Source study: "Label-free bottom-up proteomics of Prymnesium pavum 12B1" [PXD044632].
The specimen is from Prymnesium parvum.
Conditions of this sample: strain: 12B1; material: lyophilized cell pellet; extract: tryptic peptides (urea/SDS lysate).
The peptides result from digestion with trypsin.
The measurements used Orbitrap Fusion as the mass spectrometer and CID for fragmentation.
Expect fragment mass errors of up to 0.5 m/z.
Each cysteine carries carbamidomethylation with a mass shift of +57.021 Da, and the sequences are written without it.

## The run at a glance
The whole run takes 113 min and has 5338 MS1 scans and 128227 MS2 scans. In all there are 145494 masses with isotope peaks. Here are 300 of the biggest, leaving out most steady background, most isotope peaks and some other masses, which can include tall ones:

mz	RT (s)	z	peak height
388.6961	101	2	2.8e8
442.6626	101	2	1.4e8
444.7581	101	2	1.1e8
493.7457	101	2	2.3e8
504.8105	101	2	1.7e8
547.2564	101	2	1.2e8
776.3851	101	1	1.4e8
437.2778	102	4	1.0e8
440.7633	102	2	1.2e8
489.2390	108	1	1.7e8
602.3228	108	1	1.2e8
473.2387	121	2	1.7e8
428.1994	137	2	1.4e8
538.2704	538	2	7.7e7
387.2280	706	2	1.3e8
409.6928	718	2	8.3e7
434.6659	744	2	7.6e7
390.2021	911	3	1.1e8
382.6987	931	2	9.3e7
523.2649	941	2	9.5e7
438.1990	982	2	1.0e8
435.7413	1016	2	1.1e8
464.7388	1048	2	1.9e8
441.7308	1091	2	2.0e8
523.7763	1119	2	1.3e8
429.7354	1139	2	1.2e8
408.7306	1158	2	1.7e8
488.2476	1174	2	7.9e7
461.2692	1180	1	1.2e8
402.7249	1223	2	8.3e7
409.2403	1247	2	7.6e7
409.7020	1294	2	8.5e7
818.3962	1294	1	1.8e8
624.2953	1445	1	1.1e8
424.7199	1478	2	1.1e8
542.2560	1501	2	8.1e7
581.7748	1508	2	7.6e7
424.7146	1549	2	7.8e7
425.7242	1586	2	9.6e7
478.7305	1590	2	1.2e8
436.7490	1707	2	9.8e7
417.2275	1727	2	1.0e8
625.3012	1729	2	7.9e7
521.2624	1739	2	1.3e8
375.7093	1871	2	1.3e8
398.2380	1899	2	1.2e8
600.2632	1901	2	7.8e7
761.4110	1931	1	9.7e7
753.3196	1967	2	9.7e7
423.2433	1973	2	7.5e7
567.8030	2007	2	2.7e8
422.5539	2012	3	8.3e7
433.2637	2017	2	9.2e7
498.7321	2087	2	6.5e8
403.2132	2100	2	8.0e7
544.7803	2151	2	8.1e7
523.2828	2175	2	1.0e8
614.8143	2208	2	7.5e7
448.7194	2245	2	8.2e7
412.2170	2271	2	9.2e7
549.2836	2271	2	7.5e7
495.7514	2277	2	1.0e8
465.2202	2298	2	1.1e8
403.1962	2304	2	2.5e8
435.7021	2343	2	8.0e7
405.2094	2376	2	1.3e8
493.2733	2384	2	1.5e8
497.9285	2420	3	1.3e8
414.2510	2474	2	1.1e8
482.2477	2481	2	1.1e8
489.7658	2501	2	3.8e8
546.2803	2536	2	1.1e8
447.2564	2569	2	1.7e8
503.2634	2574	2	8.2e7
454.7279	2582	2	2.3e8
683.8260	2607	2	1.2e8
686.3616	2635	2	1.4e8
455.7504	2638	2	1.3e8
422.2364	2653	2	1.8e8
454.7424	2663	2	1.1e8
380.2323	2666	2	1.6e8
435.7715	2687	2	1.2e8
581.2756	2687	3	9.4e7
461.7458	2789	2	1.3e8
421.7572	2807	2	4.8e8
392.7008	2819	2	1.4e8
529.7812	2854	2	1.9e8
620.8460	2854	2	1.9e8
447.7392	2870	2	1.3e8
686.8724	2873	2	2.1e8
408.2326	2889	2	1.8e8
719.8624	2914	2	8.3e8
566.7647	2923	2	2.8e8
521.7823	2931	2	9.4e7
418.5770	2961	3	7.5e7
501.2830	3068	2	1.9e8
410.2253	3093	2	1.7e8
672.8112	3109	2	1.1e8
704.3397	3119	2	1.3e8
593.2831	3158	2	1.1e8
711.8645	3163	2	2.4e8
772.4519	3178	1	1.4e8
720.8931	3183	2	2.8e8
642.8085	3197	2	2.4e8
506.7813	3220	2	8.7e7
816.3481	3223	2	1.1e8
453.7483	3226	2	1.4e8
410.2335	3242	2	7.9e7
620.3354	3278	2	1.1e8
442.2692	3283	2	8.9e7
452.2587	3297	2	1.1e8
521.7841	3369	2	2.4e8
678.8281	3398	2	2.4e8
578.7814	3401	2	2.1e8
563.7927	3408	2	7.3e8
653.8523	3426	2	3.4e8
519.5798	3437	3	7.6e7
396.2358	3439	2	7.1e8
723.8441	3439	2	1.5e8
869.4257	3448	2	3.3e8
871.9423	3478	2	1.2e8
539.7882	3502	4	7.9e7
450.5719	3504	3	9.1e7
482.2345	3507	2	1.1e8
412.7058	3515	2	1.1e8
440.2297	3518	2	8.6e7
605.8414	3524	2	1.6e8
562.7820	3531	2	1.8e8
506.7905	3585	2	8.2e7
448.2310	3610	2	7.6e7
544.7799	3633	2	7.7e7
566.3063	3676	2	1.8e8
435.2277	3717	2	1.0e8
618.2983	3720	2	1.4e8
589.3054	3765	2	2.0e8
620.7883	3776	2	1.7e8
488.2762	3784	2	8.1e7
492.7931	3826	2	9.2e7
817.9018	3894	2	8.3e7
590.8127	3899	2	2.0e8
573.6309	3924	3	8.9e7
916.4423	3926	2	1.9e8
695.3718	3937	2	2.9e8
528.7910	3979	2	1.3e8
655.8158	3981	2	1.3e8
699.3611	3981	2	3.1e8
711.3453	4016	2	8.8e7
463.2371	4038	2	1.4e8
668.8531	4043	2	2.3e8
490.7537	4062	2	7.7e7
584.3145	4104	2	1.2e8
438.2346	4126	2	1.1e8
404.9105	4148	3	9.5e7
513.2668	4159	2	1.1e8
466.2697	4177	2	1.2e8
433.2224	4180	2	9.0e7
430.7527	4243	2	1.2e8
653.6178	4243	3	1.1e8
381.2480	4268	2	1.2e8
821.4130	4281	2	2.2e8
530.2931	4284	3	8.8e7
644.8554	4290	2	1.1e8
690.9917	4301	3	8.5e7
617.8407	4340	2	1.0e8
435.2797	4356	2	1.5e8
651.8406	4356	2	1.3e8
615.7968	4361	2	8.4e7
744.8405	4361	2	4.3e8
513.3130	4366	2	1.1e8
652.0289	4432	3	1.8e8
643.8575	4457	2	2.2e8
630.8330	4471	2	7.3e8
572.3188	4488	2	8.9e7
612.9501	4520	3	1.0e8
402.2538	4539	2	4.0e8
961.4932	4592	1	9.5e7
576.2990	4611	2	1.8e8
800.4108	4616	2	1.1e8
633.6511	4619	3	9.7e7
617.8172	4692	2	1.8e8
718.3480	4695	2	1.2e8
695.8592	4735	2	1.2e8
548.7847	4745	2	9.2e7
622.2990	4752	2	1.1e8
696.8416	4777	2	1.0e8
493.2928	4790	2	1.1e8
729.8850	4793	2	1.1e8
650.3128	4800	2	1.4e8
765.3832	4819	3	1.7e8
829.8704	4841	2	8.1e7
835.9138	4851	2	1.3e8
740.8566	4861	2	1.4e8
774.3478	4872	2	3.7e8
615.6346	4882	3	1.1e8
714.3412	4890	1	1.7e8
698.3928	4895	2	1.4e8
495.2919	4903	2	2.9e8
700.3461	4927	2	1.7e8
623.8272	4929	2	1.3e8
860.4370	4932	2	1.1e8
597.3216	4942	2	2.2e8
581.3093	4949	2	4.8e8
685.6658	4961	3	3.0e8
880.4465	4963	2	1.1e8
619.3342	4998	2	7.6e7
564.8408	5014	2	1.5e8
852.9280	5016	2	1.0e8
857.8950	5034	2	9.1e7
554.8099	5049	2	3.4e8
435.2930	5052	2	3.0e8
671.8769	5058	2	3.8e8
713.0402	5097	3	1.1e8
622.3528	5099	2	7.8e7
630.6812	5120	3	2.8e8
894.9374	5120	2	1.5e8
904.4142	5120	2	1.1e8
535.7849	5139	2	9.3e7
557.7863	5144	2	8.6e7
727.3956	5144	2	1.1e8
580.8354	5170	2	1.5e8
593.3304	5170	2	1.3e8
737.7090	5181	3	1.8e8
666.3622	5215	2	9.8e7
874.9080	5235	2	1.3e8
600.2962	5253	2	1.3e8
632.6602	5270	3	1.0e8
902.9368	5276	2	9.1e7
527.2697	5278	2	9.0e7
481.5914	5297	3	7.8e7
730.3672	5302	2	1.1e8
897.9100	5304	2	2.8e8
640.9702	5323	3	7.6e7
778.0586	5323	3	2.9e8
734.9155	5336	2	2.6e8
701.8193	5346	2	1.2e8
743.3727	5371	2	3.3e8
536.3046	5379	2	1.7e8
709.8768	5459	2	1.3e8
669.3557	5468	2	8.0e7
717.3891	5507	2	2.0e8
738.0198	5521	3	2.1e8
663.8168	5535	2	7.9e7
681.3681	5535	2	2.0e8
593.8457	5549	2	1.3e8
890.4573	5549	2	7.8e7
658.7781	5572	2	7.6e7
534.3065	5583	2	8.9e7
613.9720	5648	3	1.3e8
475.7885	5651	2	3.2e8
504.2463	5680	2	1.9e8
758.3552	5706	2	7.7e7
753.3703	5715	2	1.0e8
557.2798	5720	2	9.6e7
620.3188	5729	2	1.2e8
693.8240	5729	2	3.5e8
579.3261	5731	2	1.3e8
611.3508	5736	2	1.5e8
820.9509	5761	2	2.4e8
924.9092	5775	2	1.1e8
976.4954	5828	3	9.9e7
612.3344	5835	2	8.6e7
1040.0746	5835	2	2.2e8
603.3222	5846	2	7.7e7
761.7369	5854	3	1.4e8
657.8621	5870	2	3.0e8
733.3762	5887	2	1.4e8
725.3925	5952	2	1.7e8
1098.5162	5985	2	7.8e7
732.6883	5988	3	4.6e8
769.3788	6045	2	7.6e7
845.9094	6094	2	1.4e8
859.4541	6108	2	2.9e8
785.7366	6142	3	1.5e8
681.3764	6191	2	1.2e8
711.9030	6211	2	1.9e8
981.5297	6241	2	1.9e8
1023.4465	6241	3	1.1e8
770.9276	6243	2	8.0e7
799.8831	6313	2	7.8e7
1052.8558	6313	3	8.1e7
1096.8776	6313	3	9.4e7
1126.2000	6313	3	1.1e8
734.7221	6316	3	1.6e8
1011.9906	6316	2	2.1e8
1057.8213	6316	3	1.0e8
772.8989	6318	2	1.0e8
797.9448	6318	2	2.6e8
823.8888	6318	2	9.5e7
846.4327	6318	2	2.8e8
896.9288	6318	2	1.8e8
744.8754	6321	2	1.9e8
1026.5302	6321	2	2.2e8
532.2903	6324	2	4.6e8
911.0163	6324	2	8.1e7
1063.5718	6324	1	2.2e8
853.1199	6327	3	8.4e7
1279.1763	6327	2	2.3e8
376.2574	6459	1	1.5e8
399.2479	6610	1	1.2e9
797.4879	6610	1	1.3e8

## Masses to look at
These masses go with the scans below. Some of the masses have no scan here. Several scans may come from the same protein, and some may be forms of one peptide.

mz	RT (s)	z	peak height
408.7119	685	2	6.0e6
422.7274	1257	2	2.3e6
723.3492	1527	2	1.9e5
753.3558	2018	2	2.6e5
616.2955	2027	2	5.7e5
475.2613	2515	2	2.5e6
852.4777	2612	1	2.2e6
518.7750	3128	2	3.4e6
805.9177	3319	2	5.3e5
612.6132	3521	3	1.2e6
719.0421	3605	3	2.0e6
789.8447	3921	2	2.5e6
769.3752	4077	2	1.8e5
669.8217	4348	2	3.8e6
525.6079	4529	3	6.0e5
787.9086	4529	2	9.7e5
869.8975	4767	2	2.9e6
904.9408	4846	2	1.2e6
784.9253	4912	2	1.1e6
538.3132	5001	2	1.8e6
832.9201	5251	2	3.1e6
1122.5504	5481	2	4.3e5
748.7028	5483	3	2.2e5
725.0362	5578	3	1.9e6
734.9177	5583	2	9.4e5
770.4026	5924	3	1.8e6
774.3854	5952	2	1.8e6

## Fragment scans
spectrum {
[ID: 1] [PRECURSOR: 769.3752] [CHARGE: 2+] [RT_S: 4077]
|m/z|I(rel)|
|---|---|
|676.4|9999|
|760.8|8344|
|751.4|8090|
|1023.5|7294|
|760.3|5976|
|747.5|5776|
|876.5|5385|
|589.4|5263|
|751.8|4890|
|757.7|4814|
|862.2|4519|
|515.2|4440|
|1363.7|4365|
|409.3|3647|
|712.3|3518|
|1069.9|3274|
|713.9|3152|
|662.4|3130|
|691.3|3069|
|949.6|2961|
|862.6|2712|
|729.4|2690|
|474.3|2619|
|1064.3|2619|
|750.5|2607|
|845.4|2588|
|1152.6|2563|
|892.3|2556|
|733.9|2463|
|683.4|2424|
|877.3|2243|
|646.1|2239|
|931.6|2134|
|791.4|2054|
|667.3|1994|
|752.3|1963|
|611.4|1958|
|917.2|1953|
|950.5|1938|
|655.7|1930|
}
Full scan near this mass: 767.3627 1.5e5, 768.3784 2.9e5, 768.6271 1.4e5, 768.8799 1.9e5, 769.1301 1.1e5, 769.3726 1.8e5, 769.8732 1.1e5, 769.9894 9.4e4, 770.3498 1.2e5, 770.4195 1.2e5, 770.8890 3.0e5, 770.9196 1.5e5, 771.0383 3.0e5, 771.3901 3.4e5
Assignment: GVASAEFEASDTVVR (prob. 0.99)
Protein: Uncharacterized protein (AB1Y20_001042, A0AB34KC74)
Peak identities: {"474.3": "y4", "515.2": "b6", "589.4": "y5", "655.7": "y12^2", "662.4": "b7", "676.4": "y6", "691.3": "y13^2", "729.4": "y7-H2O", "747.5": "y7", "760.8": "precursor-H2O^2", "791.4": "b8", "876.5": "y8", "877.3": "y8+i", "931.6": "b10-H2O", "949.6": "b10", "950.5": "b10+i", "1023.5": "y9", "1152.6": "y10", "1363.7": "b14"}

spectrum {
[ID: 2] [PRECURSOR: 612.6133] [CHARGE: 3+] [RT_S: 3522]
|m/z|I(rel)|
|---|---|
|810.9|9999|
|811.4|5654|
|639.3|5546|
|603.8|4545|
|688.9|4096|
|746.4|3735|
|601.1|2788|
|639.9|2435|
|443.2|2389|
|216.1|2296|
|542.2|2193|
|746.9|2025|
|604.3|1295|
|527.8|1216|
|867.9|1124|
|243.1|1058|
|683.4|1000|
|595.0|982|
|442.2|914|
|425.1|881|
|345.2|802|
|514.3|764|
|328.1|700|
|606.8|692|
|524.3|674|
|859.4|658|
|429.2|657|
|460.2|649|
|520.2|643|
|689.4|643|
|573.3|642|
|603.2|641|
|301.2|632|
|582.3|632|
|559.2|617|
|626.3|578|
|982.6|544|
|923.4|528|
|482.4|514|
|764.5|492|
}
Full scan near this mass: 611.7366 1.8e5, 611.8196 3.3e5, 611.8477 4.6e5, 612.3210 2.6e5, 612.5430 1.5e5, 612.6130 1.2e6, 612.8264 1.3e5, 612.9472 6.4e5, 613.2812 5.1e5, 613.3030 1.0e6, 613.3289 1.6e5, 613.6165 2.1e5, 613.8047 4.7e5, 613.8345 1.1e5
Assignment: TNEDVNEEWISDKTR (prob. 0.99)
Protein: NADH dehydrogenase subunit 11 (AB1Y20_017134, A0AB34ICG3)
Peak identities: {"216.1": "b2", "328.1": "b3-NH3", "345.2": "b3", "442.2": "b4-H2O", "443.2": "b4-NH3", "460.2": "b4", "542.2": "b5-NH3", "582.3": "y9^2", "639.3": "y10^2", "688.9": "y11^2", "746.4": "y12^2", "810.9": "y13^2", "867.9": "y14^2"}

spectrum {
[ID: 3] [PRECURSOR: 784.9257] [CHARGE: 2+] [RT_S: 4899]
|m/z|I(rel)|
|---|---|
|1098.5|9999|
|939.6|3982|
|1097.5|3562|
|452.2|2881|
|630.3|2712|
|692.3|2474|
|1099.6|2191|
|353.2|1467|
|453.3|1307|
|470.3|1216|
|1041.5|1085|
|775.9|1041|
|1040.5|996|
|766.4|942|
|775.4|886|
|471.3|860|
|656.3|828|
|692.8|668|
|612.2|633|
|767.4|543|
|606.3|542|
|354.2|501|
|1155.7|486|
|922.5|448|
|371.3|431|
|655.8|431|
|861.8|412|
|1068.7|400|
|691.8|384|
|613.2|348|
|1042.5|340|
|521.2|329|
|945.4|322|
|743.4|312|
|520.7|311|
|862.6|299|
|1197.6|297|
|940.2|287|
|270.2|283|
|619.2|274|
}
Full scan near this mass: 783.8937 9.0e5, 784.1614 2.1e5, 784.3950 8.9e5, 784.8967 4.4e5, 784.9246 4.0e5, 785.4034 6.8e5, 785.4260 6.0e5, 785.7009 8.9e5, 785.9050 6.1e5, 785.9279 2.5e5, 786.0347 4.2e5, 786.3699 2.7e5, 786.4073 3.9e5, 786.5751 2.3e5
Assignment: LDANSEPVIPALTTK (prob. 0.90)
Protein: Dolichyl-diphosphooligosaccharide--protein glycosyltransferase subunit 1 (AB1Y20_012009, A0AB34IQ38)
Peak identities: {"470.3": "y9^2", "612.2": "b6-H2O", "630.3": "y6 or b6", "743.4": "y7", "775.9": "precursor-H2O^2", "939.6": "y9", "1068.7": "y10", "1155.7": "y11"}

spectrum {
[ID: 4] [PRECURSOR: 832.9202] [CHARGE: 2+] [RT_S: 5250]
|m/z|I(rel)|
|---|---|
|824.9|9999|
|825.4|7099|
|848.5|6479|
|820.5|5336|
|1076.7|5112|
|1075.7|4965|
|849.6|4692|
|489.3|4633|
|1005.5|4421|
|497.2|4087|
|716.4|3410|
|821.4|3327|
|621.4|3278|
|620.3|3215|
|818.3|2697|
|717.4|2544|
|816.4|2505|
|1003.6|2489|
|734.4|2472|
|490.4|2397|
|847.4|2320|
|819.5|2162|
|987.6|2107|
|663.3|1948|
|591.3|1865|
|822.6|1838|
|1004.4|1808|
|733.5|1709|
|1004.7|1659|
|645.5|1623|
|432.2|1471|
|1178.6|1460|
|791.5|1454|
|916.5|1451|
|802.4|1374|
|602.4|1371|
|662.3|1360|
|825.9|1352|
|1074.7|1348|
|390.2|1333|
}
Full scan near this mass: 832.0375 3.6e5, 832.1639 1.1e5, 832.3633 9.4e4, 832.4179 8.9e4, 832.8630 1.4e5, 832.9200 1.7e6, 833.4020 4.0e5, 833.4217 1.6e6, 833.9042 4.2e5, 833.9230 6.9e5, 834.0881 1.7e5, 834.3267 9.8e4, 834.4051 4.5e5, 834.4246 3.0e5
Assignment: FSQEVAGVNMLGTVGR (prob. 0.90)
Protein: NADH dehydrogenase subunit 11 (AB1Y20_017134, A0AB34ICG3)
Peak identities: {"432.2": "y4", "489.3": "y5", "591.3": "b5", "602.4": "y6", "662.3": "b6", "733.5": "y7", "818.3": "b8", "824.9": "precursor-NH3^2", "847.4": "y8", "1003.6": "y10", "1074.7": "y11"}

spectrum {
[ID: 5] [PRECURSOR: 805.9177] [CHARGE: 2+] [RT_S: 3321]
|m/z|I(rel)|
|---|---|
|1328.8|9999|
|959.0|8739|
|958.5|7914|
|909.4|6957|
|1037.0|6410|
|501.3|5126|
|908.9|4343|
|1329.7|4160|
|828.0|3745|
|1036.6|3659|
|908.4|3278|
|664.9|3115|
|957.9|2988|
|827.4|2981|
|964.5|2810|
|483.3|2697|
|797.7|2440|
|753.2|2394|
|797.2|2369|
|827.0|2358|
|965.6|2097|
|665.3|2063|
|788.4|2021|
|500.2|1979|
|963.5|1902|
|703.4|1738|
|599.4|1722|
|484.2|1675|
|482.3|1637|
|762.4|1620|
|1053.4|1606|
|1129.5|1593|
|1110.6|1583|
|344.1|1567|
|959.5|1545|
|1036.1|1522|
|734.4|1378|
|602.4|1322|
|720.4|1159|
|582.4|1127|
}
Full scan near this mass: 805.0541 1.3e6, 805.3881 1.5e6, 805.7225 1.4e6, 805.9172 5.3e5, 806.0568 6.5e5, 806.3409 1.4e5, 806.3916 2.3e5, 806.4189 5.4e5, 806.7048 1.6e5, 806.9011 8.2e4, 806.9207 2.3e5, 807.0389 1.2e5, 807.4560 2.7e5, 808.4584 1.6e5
Assignment: GPQPGSGEVVTTPSGLK (prob. 0.90)
Protein: peptidylprolyl isomerase (AB1Y20_003347, A0AB34JBN2)
Peak identities: {"483.3": "y5-H2O", "501.3": "y5", "602.4": "y6", "664.9": "y14^2", "703.4": "y7", "797.2": "precursor-H2O^2", "908.4": "b10", "1110.6": "b12", "1328.8": "y14", "1329.7": "y14+i"}

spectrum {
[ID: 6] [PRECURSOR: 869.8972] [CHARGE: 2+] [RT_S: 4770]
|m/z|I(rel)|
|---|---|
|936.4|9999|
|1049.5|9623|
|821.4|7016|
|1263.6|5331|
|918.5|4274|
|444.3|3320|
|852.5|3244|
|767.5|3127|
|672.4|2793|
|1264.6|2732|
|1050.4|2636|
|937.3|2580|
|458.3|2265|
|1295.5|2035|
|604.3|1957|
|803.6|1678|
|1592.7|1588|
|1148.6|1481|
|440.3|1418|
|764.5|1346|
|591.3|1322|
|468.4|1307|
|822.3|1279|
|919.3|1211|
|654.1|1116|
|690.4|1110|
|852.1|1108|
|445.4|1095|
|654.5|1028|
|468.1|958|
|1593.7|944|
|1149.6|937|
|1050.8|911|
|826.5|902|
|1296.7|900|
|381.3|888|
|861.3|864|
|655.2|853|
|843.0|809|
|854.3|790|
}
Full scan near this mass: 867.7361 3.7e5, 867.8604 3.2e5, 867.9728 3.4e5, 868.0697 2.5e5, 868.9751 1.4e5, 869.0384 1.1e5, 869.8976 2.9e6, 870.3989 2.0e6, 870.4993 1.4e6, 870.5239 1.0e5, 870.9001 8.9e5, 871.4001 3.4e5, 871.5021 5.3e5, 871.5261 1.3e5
Assignment: STSSIDVLDGCCPSIK (prob. 0.99)
Protein: NADH dehydrogenase subunit 11 (AB1Y20_017134, A0AB34ICG3)
Peak identities: {"444.3": "y4", "445.4": "y4+i", "458.3": "b5-H2O", "591.3": "b6", "604.3": "y5", "672.4": "b7-H2O", "690.4": "b7", "764.5": "y6", "803.6": "b8", "821.4": "y7", "822.3": "y7+i", "826.5": "y15^2", "918.5": "b9", "936.4": "y8", "937.3": "y8+i", "1049.5": "y9", "1050.4": "y9+i", "1148.6": "y10", "1149.6": "y10+i", "1263.6": "y11", "1264.6": "y11+i", "1295.5": "b12", "1296.7": "b12+i", "1592.7": "b15", "1593.7": "b15+i"}

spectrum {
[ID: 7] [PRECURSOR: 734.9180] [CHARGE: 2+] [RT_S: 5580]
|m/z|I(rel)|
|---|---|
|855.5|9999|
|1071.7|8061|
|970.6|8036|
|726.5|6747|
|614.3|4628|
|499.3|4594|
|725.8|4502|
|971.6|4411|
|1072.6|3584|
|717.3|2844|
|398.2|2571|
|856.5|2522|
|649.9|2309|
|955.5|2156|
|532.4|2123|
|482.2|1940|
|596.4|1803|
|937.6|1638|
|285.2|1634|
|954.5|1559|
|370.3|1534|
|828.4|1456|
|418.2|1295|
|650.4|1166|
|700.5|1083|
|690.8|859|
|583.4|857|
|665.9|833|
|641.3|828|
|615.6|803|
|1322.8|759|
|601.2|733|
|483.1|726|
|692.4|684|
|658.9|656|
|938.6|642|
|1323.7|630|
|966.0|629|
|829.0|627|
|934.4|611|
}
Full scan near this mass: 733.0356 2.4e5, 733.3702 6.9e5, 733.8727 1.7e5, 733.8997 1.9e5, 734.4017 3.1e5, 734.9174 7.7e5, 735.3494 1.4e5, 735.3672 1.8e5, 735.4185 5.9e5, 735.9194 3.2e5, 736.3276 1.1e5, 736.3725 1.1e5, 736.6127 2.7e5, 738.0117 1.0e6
Assignment: AVNLTDPILNSALK (prob. 0.99)
Protein: Dolichyl-diphosphooligosaccharide--protein glycosyltransferase subunit 1 (AB1Y20_012009, A0AB34IQ38)
Peak identities: {"285.2": "b3", "370.3": "a4", "398.2": "b4", "418.2": "y4", "482.2": "b5-NH3", "483.1": "b5-NH3+i", "499.3": "b5", "532.4": "y5", "596.4": "b6-H2O", "614.3": "b6", "649.9": "y12^2", "725.8": "precursor-H2O^2", "855.5": "y8", "856.5": "y8+i", "937.6": "b9", "938.6": "b9+i", "970.6": "y9", "971.6": "y9+i", "1071.7": "y10", "1072.6": "y10+i", "1322.8": "b13", "1323.7": "b13+i"}

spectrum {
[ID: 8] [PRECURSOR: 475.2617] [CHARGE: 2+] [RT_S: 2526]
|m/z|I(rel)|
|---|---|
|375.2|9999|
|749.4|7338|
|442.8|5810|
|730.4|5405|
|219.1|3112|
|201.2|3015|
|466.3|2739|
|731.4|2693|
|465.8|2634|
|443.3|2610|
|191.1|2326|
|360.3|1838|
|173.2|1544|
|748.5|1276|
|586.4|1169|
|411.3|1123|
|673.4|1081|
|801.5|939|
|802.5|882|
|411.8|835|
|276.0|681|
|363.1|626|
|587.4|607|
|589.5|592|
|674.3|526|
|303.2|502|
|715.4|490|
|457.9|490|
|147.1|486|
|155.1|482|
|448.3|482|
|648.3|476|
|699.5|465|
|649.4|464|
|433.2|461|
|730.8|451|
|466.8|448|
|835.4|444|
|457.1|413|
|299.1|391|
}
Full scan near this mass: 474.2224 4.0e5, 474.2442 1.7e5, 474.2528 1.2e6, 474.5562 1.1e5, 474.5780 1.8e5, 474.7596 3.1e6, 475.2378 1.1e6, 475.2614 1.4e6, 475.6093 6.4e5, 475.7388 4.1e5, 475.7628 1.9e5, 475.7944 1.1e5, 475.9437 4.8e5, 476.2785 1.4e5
Assignment: M(ox)AGSLIGGVK via the M+1 peak (prob. 0.90) / LSSSLTVDK (prob. 0.05)
Protein: Enoyl reductase (ER) domain-containing protein (AB1Y20_020016, A0AB34JWU6)
Peak identities, taking the likeliest candidate: {"147.1": "y1", "191.1": "a2", "201.2": "b2-H2O", "219.1": "b2", "276.0": "b3", "303.2": "y3", "360.3": "y4", "363.1": "b4", "448.3": "a5", "465.8": "precursor-H2O^2", "586.4": "y6", "587.4": "y6+i", "673.4": "y7", "674.3": "y7+i", "730.4": "y8", "801.5": "y9"}

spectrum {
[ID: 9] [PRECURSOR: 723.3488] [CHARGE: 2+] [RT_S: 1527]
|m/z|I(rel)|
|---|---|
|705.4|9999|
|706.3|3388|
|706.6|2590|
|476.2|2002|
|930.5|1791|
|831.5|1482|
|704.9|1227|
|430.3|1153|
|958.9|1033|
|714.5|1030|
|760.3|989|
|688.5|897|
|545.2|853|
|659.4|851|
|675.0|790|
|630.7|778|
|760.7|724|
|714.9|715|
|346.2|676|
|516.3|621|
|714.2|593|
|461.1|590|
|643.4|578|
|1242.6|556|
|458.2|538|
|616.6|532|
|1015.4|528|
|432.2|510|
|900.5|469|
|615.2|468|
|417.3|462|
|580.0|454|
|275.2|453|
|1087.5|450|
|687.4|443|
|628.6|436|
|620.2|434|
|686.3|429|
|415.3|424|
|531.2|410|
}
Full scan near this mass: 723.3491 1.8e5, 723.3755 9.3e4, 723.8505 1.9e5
Assignment: NASNEVATNGAAAAGK (prob. 0.99)
Protein: Membrane magnesium transporter (AB1Y20_019874, A0AB34JVE2)
Peak identities: {"275.2": "y3", "346.2": "y4", "417.3": "y5", "516.3": "b5", "545.2": "y7", "615.2": "b6", "659.4": "y8", "686.3": "b7", "714.5": "precursor-H2O^2", "760.3": "y9", "831.5": "y10", "930.5": "y11"}

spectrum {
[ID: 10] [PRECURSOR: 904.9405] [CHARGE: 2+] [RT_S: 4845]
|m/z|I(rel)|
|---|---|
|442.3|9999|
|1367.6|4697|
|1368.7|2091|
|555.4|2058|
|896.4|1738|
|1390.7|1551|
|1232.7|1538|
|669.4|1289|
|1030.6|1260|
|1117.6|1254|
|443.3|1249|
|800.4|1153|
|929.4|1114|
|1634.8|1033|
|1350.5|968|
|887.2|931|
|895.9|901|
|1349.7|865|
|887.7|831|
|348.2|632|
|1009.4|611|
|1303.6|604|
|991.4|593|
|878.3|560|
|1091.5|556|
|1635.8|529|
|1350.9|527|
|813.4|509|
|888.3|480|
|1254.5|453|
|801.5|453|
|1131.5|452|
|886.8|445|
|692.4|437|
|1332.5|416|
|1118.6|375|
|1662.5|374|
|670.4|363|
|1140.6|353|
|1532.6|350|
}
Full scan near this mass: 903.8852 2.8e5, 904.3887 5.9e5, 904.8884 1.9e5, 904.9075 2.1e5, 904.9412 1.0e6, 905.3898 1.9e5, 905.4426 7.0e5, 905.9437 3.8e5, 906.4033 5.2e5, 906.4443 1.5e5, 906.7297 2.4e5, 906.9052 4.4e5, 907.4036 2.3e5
Assignment: LYAASADSTEMNLPAVR (prob. 0.99)
Protein: Dolichyl-diphosphooligosaccharide--protein glycosyltransferase subunit 1 (AB1Y20_012009, A0AB34IQ38)
Peak identities: {"348.2": "b3", "442.3": "y4", "443.3": "y4+i", "555.4": "y5", "669.4": "y6", "670.4": "y6+i", "692.4": "b7", "800.4": "y7", "801.5": "y7+i", "895.9": "precursor-H2O^2", "929.4": "y8", "991.4": "b10-H2O", "1009.4": "b10", "1030.6": "y9", "1117.6": "y10", "1118.6": "y10+i", "1140.6": "b11", "1232.7": "y11", "1254.5": "b12", "1303.6": "y12", "1349.7": "b13-H2O", "1350.5": "b13-NH3", "1367.6": "b13", "1368.7": "b13+i", "1390.7": "y13", "1634.8": "b16", "1635.8": "b16+i"}

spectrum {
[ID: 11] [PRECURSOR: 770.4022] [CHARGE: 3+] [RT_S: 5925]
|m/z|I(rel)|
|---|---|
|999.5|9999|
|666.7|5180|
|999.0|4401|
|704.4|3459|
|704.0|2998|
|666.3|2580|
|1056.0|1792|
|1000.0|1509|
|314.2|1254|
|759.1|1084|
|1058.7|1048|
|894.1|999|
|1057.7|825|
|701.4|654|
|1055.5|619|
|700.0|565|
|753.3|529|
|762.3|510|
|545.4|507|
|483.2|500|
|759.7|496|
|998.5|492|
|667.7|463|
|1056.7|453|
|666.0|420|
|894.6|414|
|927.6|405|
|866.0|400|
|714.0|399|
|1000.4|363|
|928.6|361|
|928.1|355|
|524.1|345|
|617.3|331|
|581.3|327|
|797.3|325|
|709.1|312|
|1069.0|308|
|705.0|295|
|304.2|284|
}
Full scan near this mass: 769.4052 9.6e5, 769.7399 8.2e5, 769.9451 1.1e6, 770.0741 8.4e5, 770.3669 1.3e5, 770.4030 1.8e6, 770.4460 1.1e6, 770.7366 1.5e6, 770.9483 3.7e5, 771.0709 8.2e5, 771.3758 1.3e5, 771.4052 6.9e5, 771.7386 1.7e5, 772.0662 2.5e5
Assignment: TVLPIGNPESVFAYGPVHQGAR (prob. 0.90)
Protein: Dolichyl-diphosphooligosaccharide--protein glycosyltransferase subunit 1 (AB1Y20_012009, A0AB34IQ38)
Peak identities: {"314.2": "b3", "545.4": "b11-H2O^2", "581.3": "b6", "666.3": "y19^3", "704.0": "y20^3", "759.7": "y14^2", "999.0": "y19^2"}

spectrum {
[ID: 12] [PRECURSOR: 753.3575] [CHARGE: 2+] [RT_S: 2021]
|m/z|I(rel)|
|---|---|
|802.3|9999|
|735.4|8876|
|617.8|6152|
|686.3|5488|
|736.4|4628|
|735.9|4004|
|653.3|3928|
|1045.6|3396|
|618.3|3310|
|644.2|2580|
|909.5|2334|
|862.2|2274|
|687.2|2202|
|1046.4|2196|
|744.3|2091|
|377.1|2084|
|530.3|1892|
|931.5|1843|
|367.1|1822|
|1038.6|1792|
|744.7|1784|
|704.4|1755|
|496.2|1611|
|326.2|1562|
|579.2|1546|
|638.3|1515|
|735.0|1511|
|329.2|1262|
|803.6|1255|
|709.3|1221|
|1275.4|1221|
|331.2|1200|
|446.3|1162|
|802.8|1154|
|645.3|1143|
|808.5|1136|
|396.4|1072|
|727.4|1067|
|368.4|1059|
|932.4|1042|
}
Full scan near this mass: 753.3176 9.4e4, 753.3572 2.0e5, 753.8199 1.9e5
Assignment: EAAPVETSM(ox)QVEAK (prob. 0.99)
Protein: Uncharacterized protein (AB1Y20_022196, A0AB34JHP2)
Peak identities: {"329.2": "y3-H2O", "446.3": "y4", "579.2": "b6-H2O", "617.8": "y11^2", "653.3": "y12^2", "704.4": "y6-NH3", "744.3": "precursor-H2O^2", "808.5": "y7", "909.5": "y8", "1038.6": "y9"}

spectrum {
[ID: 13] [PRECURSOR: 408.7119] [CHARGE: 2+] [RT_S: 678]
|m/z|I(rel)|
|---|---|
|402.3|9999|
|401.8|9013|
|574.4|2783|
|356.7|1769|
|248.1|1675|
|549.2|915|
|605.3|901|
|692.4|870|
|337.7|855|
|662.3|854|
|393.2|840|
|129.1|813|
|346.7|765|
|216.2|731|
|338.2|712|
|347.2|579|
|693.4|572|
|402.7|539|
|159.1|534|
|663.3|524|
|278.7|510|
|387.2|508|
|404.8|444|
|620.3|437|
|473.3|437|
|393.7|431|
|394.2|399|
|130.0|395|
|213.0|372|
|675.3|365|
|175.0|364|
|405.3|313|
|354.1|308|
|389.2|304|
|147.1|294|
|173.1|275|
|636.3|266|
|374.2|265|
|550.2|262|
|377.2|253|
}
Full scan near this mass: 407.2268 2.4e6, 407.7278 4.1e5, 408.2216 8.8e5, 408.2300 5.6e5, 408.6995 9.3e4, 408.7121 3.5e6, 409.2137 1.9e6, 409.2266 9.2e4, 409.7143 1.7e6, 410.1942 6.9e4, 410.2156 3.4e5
Assignment: unknown

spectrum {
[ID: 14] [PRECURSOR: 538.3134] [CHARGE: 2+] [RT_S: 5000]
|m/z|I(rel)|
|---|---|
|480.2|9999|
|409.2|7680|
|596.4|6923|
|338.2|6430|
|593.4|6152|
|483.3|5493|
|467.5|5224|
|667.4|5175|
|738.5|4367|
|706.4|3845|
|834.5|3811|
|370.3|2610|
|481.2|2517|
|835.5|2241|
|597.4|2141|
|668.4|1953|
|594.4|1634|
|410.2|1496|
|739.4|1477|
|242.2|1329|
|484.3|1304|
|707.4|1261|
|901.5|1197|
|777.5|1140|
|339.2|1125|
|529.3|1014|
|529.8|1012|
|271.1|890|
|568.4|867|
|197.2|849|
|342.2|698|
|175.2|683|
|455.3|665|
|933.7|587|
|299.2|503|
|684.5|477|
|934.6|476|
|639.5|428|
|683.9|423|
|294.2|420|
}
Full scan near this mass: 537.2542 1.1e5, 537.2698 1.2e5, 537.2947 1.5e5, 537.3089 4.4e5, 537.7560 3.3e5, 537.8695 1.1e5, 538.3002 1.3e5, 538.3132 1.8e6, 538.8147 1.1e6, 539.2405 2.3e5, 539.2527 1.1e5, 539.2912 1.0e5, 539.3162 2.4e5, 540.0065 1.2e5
Assignment: AAVGALLAAYR (prob. 0.99)
Protein: ADP,ATP carrier protein (AB1Y20_020395, A0AB34JUH6)
Peak identities: {"175.2": "y1", "242.2": "b3", "271.1": "a4", "299.2": "b4", "338.2": "y2", "342.2": "a5", "370.3": "b5", "409.2": "y3", "410.2": "y3+i", "455.3": "a6", "467.5": "y9^2", "480.2": "y4", "481.2": "y4+i", "483.3": "b6", "484.3": "b6+i", "529.3": "precursor-H2O^2", "568.4": "a7", "593.4": "y5", "594.4": "y5+i", "596.4": "b7", "597.4": "b7+i", "639.5": "a8", "667.4": "b8", "668.4": "b8+i", "706.4": "y6", "707.4": "y6+i", "738.5": "b9", "739.4": "b9+i", "777.5": "y7", "834.5": "y8", "835.5": "y8+i", "901.5": "b10", "933.7": "y9"}

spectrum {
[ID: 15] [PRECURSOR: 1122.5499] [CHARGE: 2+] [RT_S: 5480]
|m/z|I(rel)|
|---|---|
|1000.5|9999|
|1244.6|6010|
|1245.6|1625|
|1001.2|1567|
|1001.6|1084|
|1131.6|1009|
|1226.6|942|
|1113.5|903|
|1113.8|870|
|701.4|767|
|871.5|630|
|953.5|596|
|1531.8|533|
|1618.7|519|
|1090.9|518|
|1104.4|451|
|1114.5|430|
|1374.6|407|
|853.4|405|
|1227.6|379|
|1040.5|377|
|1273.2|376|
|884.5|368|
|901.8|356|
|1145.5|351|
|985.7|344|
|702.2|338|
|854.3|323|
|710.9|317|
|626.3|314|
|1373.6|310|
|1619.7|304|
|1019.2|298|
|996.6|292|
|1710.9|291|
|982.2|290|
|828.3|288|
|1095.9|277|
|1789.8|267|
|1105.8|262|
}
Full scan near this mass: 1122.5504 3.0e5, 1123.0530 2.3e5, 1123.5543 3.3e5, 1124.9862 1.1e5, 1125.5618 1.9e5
Assignment: AIAEAAVSSAEMLPSDPEQLSK (prob. 0.90)
Protein: Uncharacterized protein (AB1Y20_022196, A0AB34JHP2)
Peak identities: {"626.3": "b7", "701.4": "y6", "702.2": "y6+i", "853.4": "b10-H2O", "871.5": "b10", "1000.5": "y9 or b11", "1113.8": "precursor-H2O^2", "1131.6": "b12", "1226.6": "b13-H2O or y11-H2O", "1244.6": "y11", "1245.6": "y11+i", "1373.6": "y12", "1531.8": "y14", "1618.7": "y15", "1619.7": "y15+i"}

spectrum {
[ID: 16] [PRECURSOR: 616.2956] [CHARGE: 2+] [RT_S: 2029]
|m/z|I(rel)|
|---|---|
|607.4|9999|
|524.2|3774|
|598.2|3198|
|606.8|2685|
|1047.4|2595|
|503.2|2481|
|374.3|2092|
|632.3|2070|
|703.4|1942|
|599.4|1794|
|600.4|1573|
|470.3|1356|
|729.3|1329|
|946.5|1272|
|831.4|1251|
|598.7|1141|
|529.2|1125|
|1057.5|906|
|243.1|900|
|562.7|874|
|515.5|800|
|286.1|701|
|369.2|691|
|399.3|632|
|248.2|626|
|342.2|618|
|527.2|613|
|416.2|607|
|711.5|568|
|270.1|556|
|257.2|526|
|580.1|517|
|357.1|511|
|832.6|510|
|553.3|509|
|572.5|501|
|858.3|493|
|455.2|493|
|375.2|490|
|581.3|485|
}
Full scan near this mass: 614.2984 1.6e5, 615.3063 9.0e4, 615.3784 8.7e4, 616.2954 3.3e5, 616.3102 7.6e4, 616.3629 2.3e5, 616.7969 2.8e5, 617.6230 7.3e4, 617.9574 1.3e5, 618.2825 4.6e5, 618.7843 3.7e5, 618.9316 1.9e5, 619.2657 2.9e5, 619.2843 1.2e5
Assignment: ALTDQAEEQAR (prob. 0.99)
Protein: Cyclic nucleotide-binding domain-containing protein (AB1Y20_021003, A0AB34JIV4)
Peak identities: {"286.1": "b3", "374.3": "y3", "375.2": "y3+i", "416.2": "y7^2", "503.2": "y4", "515.5": "y9-H2O^2", "524.2": "y9^2", "529.2": "b5", "607.4": "precursor-H2O^2", "632.3": "y5", "703.4": "y6", "711.5": "b7-H2O", "729.3": "b7", "831.4": "y7", "858.3": "b8", "946.5": "y8", "1047.4": "y9", "1057.5": "b10"}

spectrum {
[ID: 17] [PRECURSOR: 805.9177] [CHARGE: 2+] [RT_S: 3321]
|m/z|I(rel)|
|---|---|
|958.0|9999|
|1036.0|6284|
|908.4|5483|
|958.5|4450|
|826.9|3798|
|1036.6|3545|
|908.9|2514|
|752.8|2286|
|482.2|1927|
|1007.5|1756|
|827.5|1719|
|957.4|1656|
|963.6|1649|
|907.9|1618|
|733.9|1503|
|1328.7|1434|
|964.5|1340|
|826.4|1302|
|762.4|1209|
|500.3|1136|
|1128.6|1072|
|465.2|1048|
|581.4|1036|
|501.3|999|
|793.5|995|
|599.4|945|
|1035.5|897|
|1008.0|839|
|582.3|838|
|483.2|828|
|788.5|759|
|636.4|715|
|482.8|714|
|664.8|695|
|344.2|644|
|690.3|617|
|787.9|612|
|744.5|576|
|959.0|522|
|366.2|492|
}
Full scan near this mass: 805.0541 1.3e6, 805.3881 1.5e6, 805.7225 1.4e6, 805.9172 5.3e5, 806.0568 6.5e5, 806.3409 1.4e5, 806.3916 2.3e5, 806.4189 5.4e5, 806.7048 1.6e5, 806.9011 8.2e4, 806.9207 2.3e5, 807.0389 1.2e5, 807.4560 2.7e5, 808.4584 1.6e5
The same precursor as scan 5 and at about the same time. Recurring here: scan 5's b10, y14 and y14^2.
Assignment: GPQPGSGEVVTTPSGLK (prob. 0.85)
Protein: peptidylprolyl isomerase (AB1Y20_003347, A0AB34JBN2)
Peak identities: {"581.4": "b7", "664.8": "y14^2", "908.4": "b10", "1328.7": "y14"}

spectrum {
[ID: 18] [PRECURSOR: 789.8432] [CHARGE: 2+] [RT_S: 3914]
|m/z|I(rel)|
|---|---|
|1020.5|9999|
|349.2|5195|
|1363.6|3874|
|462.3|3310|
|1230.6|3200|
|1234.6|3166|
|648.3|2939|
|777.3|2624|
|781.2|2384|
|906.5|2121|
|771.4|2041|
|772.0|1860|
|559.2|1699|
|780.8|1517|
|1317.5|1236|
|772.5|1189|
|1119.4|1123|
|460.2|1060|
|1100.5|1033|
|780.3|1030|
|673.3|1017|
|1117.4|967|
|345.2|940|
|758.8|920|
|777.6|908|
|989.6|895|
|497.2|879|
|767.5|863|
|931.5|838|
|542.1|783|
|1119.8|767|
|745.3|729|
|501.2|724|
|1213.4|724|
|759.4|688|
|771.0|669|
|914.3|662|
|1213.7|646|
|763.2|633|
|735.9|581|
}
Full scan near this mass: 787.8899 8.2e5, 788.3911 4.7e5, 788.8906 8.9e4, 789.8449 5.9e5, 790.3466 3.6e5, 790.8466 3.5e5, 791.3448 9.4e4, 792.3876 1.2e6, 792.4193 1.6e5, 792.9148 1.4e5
Assignment: TNEDVNEEWISDK (prob. 0.99)
Protein: NADH dehydrogenase subunit 11 (AB1Y20_017134, A0AB34ICG3)
Peak identities: {"345.2": "b3", "349.2": "y3", "460.2": "b4", "462.3": "y4", "542.1": "b5-NH3", "559.2": "b5", "648.3": "y5", "673.3": "b6", "759.4": "y6-H2O", "777.3": "y6", "780.8": "precursor-H2O^2", "906.5": "y7", "914.3": "b8-NH3", "931.5": "b8", "1020.5": "y8", "1100.5": "b9-NH3", "1117.4": "b9", "1119.4": "y9", "1213.4": "b10-NH3", "1230.6": "b10", "1234.6": "y10", "1317.5": "b11", "1363.6": "y11"}

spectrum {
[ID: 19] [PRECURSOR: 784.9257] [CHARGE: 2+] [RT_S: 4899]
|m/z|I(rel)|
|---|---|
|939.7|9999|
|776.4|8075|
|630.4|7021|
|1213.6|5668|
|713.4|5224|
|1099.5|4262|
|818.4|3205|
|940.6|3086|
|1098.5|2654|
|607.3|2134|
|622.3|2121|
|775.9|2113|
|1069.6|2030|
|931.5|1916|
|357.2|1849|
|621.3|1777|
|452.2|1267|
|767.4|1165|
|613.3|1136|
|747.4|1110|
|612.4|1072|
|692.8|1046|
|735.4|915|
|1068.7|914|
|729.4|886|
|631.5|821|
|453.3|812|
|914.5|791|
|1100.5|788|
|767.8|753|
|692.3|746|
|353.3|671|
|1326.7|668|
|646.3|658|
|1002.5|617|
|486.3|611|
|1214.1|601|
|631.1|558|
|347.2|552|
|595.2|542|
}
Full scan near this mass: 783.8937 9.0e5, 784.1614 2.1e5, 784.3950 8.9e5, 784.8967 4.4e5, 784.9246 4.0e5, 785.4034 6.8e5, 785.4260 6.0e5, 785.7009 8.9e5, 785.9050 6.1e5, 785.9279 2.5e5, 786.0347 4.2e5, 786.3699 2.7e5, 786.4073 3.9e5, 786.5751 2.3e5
Assignment: LDANSEPVIPALTTK (prob. 0.60)
Protein: Dolichyl-diphosphooligosaccharide--protein glycosyltransferase subunit 1 (AB1Y20_012009, A0AB34IQ38), if the peptide is right
Peak identities: {"612.4": "y6-H2O or b6-H2O", "613.3": "b6-NH3", "630.4": "y6", "776.4": "precursor-H2O^2", "939.7": "y9", "940.6": "y9+i", "1068.7": "y10"}

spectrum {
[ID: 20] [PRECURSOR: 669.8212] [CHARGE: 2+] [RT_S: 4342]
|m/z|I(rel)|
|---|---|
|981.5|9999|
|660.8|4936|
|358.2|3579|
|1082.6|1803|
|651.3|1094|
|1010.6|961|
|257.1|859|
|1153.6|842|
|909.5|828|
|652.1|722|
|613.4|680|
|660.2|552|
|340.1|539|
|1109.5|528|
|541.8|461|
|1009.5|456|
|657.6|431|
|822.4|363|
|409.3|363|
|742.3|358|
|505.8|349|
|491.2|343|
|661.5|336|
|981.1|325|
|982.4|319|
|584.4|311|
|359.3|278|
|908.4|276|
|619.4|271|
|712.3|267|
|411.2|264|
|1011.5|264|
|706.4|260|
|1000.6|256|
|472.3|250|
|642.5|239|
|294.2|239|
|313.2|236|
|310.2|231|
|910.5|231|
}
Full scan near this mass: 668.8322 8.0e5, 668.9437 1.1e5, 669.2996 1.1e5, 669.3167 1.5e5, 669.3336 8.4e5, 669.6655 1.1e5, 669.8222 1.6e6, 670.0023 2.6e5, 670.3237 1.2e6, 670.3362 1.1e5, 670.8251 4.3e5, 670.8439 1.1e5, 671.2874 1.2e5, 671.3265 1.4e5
Assignment: NAATPAAEGFFSR (prob. 0.99)
Protein: ADP,ATP carrier protein (AB1Y20_020395, A0AB34JUH6)
Peak identities: {"257.1": "b3", "340.1": "b4-H2O", "358.2": "b4", "359.3": "b4+i", "409.3": "y3", "491.2": "y9^2", "541.8": "y10^2", "613.4": "y5", "660.8": "precursor-H2O^2", "742.3": "y6", "981.5": "y9", "982.4": "y9+i", "1082.6": "y10", "1153.6": "y11"}

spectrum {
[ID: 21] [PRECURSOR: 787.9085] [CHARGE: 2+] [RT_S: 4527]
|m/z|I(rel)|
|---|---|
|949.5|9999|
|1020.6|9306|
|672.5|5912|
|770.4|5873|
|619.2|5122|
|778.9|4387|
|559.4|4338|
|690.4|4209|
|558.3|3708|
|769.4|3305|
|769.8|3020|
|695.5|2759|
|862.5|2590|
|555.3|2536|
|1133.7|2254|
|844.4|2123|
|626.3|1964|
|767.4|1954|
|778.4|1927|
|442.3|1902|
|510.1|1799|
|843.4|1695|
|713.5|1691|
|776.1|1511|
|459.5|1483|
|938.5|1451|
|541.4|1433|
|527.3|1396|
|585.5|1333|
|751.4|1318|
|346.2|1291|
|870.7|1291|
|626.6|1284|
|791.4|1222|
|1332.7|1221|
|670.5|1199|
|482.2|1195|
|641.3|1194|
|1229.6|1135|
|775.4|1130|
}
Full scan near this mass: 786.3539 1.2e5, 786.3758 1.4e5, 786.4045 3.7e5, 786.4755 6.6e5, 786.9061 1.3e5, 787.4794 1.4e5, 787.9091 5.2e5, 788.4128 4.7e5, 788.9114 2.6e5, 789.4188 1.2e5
Assignment: LEAQLASATACLAQK (prob. 0.99)
Protein: Uncharacterized protein (AB1Y20_022196, A0AB34JHP2)
Peak identities: {"346.2": "y3", "442.3": "b4", "459.5": "y4", "527.3": "a5", "555.3": "b5", "619.2": "y5", "626.3": "b6", "672.5": "y6-H2O", "690.4": "y6", "695.5": "b7-H2O", "713.5": "b7", "767.4": "b8-NH3", "778.9": "precursor-H2O^2", "791.4": "y7", "844.4": "y8-H2O", "862.5": "y8", "938.5": "b10-H2O", "949.5": "y9", "1020.6": "y10", "1133.7": "y11", "1229.6": "b12", "1332.7": "y13"}

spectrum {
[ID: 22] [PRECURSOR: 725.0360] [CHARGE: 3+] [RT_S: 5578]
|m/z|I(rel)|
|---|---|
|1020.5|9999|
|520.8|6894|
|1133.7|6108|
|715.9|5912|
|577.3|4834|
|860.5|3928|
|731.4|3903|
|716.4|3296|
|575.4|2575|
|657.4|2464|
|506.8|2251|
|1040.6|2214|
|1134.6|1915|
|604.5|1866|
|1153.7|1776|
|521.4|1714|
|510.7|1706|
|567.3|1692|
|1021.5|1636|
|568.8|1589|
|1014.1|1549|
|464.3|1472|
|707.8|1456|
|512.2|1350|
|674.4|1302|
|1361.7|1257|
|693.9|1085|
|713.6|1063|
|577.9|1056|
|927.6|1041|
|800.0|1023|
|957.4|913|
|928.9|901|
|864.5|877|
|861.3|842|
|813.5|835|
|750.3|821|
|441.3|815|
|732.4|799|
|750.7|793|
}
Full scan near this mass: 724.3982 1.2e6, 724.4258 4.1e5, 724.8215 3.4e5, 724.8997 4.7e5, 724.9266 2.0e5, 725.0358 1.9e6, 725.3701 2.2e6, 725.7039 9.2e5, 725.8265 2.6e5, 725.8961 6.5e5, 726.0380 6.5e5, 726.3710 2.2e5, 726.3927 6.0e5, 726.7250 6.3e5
Assignment: VGQRPFQNILCEGVEEGLK (prob. 0.99)
Protein: peptidylprolyl isomerase (AB1Y20_003347, A0AB34JBN2)
Peak identities: {"441.3": "b4", "464.3": "b8^2", "510.7": "y9^2", "520.8": "b9^2", "567.3": "y10^2", "568.8": "b10-NH3^2 or b10-H2O^2", "575.4": "y5", "577.3": "b10^2", "674.4": "y6", "731.4": "y7", "732.4": "y7+i", "750.3": "b13^2", "800.0": "b14^2", "813.5": "b7", "860.5": "y8", "861.3": "y8+i", "864.5": "b15^2", "927.6": "b8", "928.9": "b16^2", "957.4": "b17^2", "1014.1": "b18^2", "1020.5": "y9", "1021.5": "y9+i", "1040.6": "b9", "1133.7": "y10", "1134.6": "y10+i", "1153.7": "b10"}

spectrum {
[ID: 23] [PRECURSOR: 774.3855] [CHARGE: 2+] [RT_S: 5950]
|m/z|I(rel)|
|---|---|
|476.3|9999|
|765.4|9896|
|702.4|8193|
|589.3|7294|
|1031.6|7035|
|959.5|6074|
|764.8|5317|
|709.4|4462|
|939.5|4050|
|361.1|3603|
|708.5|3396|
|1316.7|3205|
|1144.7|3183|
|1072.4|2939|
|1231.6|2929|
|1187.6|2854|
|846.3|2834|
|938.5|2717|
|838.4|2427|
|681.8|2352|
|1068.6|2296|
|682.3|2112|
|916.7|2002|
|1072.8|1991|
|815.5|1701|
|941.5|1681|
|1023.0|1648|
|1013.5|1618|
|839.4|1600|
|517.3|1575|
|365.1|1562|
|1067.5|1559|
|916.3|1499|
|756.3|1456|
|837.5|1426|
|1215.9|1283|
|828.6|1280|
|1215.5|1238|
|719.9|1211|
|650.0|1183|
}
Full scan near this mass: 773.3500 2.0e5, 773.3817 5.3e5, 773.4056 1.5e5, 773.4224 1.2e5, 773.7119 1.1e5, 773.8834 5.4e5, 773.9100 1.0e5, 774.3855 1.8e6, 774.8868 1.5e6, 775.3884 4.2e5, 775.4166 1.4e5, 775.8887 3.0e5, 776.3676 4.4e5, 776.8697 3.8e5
Assignment: ACTALDTLLLDGER (prob. 0.99)
Protein: Uncharacterized protein (AB1Y20_022196, A0AB34JHP2)
Peak identities: {"361.1": "y3", "476.3": "y4", "517.3": "b5", "589.3": "y5", "650.0": "y12-H2O^2", "702.4": "y6", "765.4": "precursor-H2O^2", "815.5": "y7", "846.3": "b8", "916.7": "y8", "941.5": "b9-H2O", "959.5": "b9", "1013.5": "y9-H2O", "1031.6": "y9", "1072.4": "b10", "1144.7": "y10", "1187.6": "b11", "1215.9": "y11", "1316.7": "y12"}

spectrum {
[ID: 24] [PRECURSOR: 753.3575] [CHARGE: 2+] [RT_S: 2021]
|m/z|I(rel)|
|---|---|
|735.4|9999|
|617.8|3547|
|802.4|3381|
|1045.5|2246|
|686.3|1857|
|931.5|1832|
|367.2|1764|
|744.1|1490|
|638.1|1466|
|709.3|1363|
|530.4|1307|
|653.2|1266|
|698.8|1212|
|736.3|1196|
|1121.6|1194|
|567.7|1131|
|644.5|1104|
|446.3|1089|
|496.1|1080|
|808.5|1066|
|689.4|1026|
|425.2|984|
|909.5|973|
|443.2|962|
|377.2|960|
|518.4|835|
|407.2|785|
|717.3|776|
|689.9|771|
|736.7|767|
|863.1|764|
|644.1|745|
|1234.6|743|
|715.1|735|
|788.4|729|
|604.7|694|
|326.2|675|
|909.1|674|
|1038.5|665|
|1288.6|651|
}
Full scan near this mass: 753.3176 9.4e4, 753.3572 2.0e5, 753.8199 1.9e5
The same precursor as scan 12 and at about the same time. Recurring here: that scan's y4, y7, y8, y9, y11^2 and y12^2.
Assignment: EAAPVETSM(ox)QVEAK (prob. 0.99)
Protein: Uncharacterized protein (AB1Y20_022196, A0AB34JHP2)
Peak identities: {"446.3": "y4", "617.8": "y11^2", "644.5": "y12-H2O^2", "653.2": "y12^2", "808.5": "y7", "909.5": "y8", "1038.5": "y9", "1234.6": "y11"}

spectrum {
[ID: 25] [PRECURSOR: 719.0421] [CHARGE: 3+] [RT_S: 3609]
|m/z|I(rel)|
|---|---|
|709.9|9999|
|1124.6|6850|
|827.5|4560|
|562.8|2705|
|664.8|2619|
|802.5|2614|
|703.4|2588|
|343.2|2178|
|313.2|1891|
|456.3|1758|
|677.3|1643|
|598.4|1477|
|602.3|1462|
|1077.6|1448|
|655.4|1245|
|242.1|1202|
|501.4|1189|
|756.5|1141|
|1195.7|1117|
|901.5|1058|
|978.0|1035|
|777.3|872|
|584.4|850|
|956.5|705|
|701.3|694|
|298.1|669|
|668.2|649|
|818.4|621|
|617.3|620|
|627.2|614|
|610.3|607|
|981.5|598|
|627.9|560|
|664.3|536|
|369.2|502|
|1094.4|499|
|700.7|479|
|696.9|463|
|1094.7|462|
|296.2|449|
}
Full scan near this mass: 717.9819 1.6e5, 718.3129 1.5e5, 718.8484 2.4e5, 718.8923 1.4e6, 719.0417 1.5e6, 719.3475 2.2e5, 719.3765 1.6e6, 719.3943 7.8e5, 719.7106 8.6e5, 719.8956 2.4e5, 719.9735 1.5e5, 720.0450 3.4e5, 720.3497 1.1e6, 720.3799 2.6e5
Relative to scan 5, this peptide measures about 544.28 Da heavier. Recurring here: that scan's y5, y7 and y14^2.
Assignment: SLTDKGPQPGSGEVVTTPSGLK (prob. 0.90)
Protein: peptidylprolyl isomerase (AB1Y20_003347, A0AB34JBN2)
Peak identities: {"242.1": "y2-H2O or y5-H2O^2", "501.4": "y5", "584.4": "y6-H2O or b6-H2O", "602.3": "y6 or b6", "627.9": "b13^2", "664.8": "y14^2", "677.3": "b14^2", "703.4": "y7", "777.3": "y16^2 or b16^2", "802.5": "y8", "827.5": "b8", "901.5": "y9", "978.0": "y20^2", "981.5": "b10"}

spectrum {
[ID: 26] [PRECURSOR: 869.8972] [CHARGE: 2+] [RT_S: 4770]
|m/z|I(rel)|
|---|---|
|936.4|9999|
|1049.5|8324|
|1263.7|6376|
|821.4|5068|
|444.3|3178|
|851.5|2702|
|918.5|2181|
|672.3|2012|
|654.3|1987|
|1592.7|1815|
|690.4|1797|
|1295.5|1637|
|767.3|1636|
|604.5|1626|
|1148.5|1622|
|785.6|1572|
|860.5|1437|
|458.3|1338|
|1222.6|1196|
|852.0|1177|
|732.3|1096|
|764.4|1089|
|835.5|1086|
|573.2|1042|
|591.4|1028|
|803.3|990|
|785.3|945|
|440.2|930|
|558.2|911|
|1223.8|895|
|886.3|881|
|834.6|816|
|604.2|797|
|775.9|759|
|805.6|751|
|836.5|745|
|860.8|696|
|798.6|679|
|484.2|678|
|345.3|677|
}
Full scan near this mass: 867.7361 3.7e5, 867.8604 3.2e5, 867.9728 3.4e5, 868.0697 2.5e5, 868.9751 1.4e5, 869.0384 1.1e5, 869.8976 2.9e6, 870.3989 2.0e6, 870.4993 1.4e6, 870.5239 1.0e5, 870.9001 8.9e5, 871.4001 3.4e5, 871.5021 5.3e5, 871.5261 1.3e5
Same precursor as scan 6 and at about the same time. The peaks in common include scan 6's y4, y5, y6, y7, y8, y9, y10 and y11.
Assignment: STSSIDVLDGCCPSIK (prob. 0.99)
Protein: NADH dehydrogenase subunit 11 (AB1Y20_017134, A0AB34ICG3)
Peak identities: {"345.3": "b4-H2O", "444.3": "y4", "458.3": "b5-H2O", "573.2": "b6-H2O", "591.4": "b6", "604.5": "y5", "672.3": "b7-H2O", "690.4": "b7", "732.3": "y13^2", "764.4": "y6", "775.9": "y14^2", "803.3": "y7-H2O or b8", "821.4": "y7", "860.8": "precursor-H2O^2", "918.5": "b9", "936.4": "y8", "1049.5": "y9", "1148.5": "y10", "1263.7": "y11", "1295.5": "b12", "1592.7": "b15"}

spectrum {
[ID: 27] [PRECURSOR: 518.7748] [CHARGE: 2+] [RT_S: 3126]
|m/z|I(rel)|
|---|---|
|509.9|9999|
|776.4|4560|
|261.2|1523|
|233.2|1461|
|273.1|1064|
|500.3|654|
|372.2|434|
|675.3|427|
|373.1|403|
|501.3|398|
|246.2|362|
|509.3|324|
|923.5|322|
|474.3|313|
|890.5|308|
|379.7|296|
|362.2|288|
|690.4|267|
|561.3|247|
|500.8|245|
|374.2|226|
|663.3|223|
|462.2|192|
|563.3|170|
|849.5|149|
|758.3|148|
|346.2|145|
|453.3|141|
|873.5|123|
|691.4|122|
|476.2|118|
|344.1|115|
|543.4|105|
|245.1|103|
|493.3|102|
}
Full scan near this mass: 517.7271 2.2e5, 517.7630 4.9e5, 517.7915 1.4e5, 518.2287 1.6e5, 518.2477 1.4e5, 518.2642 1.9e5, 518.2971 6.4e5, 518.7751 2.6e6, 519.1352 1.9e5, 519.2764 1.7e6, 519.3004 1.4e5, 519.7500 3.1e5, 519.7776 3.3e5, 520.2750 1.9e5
Assignment: IFTNSPMVK (prob. 0.98)
Protein: NADH dehydrogenase subunit 11 (AB1Y20_017134, A0AB34ICG3)
Peak identities: {"233.2": "a2", "246.2": "y2", "261.2": "b2", "362.2": "b3", "379.7": "y7-H2O^2", "474.3": "y4", "476.2": "b4", "509.9": "precursor-H2O^2", "561.3": "y5", "563.3": "b5", "675.3": "y6", "776.4": "y7", "890.5": "b8", "923.5": "y8"}

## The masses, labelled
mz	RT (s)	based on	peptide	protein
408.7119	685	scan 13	no label	-
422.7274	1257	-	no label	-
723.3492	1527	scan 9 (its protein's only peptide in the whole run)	NASNEVATNGAAAAGK	Membrane magnesium transporter (A0AB34JVE2) (rests on one peptide)
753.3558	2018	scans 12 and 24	EAAPVETSM(ox)QVEAK	Uncharacterized protein (A0AB34JHP2)
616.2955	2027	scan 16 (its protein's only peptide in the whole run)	ALTDQAEEQAR	Cyclic nucleotide-binding domain-containing protein (A0AB34JIV4) (rests on one peptide)
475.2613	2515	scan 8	M(ox)AGSLIGGVK via the M+1 peak	Enoyl reductase (ER) domain-containing protein (A0AB34JWU6)
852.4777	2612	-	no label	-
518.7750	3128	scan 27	IFTNSPMVK	NADH dehydrogenase subunit 11 (A0AB34ICG3)
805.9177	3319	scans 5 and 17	GPQPGSGEVVTTPSGLK	peptidylprolyl isomerase (A0AB34JBN2)
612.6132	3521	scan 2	TNEDVNEEWISDKTR	NADH dehydrogenase subunit 11 (A0AB34ICG3)
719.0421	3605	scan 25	SLTDKGPQPGSGEVVTTPSGLK	peptidylprolyl isomerase (A0AB34JBN2)
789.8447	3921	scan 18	TNEDVNEEWISDK	NADH dehydrogenase subunit 11 (A0AB34ICG3)
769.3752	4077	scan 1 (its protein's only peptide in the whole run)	GVASAEFEASDTVVR	Uncharacterized protein (A0AB34KC74) (rests on one peptide)
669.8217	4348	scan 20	NAATPAAEGFFSR	ADP,ATP carrier protein (A0AB34JUH6)
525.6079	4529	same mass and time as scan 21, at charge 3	LEAQLASATACLAQK	Uncharacterized protein (A0AB34JHP2)
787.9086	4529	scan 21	LEAQLASATACLAQK	Uncharacterized protein (A0AB34JHP2)
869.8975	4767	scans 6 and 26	STSSIDVLDGCCPSIK	NADH dehydrogenase subunit 11 (A0AB34ICG3)
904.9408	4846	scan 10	LYAASADSTEMNLPAVR	Dolichyl-diphosphooligosaccharide--protein glycosyltransferase subunit 1 (A0AB34IQ38)
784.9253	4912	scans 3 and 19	LDANSEPVIPALTTK	Dolichyl-diphosphooligosaccharide--protein glycosyltransferase subunit 1 (A0AB34IQ38)
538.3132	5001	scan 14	AAVGALLAAYR	ADP,ATP carrier protein (A0AB34JUH6)
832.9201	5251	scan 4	FSQEVAGVNMLGTVGR	NADH dehydrogenase subunit 11 (A0AB34ICG3)
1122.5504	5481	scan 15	AIAEAAVSSAEMLPSDPEQLSK	Uncharacterized protein (A0AB34JHP2)
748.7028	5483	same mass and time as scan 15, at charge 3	AIAEAAVSSAEMLPSDPEQLSK	Uncharacterized protein (A0AB34JHP2)
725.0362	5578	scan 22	VGQRPFQNILCEGVEEGLK	peptidylprolyl isomerase (A0AB34JBN2)
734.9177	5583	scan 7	AVNLTDPILNSALK	Dolichyl-diphosphooligosaccharide--protein glycosyltransferase subunit 1 (A0AB34IQ38)
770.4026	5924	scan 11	TVLPIGNPESVFAYGPVHQGAR	Dolichyl-diphosphooligosaccharide--protein glycosyltransferase subunit 1 (A0AB34IQ38)
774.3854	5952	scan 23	ACTALDTLLLDGER	Uncharacterized protein (A0AB34JHP2)

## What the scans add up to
- Scans 2, 4, 6, 18, 26 and 27: 5 peptides of NADH dehydrogenase subunit 11 (AB1Y20_017134, A0AB34ICG3). These scans cover residues 130-138, 213-228, 275-290 and 305-319 of its 730 residues.
- Scans 3, 7, 10 and 11: 4 peptides of Dolichyl-diphosphooligosaccharide--protein glycosyltransferase subunit 1 (AB1Y20_012009, A0AB34IQ38). These scans cover residues 21-34, 201-232 and 277-298 of its 398 residues. Scan 19 may belong here too.
- Scans 5, 17, 22 and 25: 3 peptides of peptidylprolyl isomerase (AB1Y20_003347, A0AB34JBN2). These scans cover residues 117-138 and 183-201 of its 244 residues.
- Scans 12, 15, 21, 23 and 24: 4 peptides of Uncharacterized protein (AB1Y20_022196, A0AB34JHP2). These scans cover residues 99-112, 130-143, 175-189 and 220-241 of its 322 residues.
- Scans 14 and 20: 2 peptides of ADP,ATP carrier protein (AB1Y20_020395, A0AB34JUH6). These scans cover residues 36-48 and 83-93 of its 374 residues.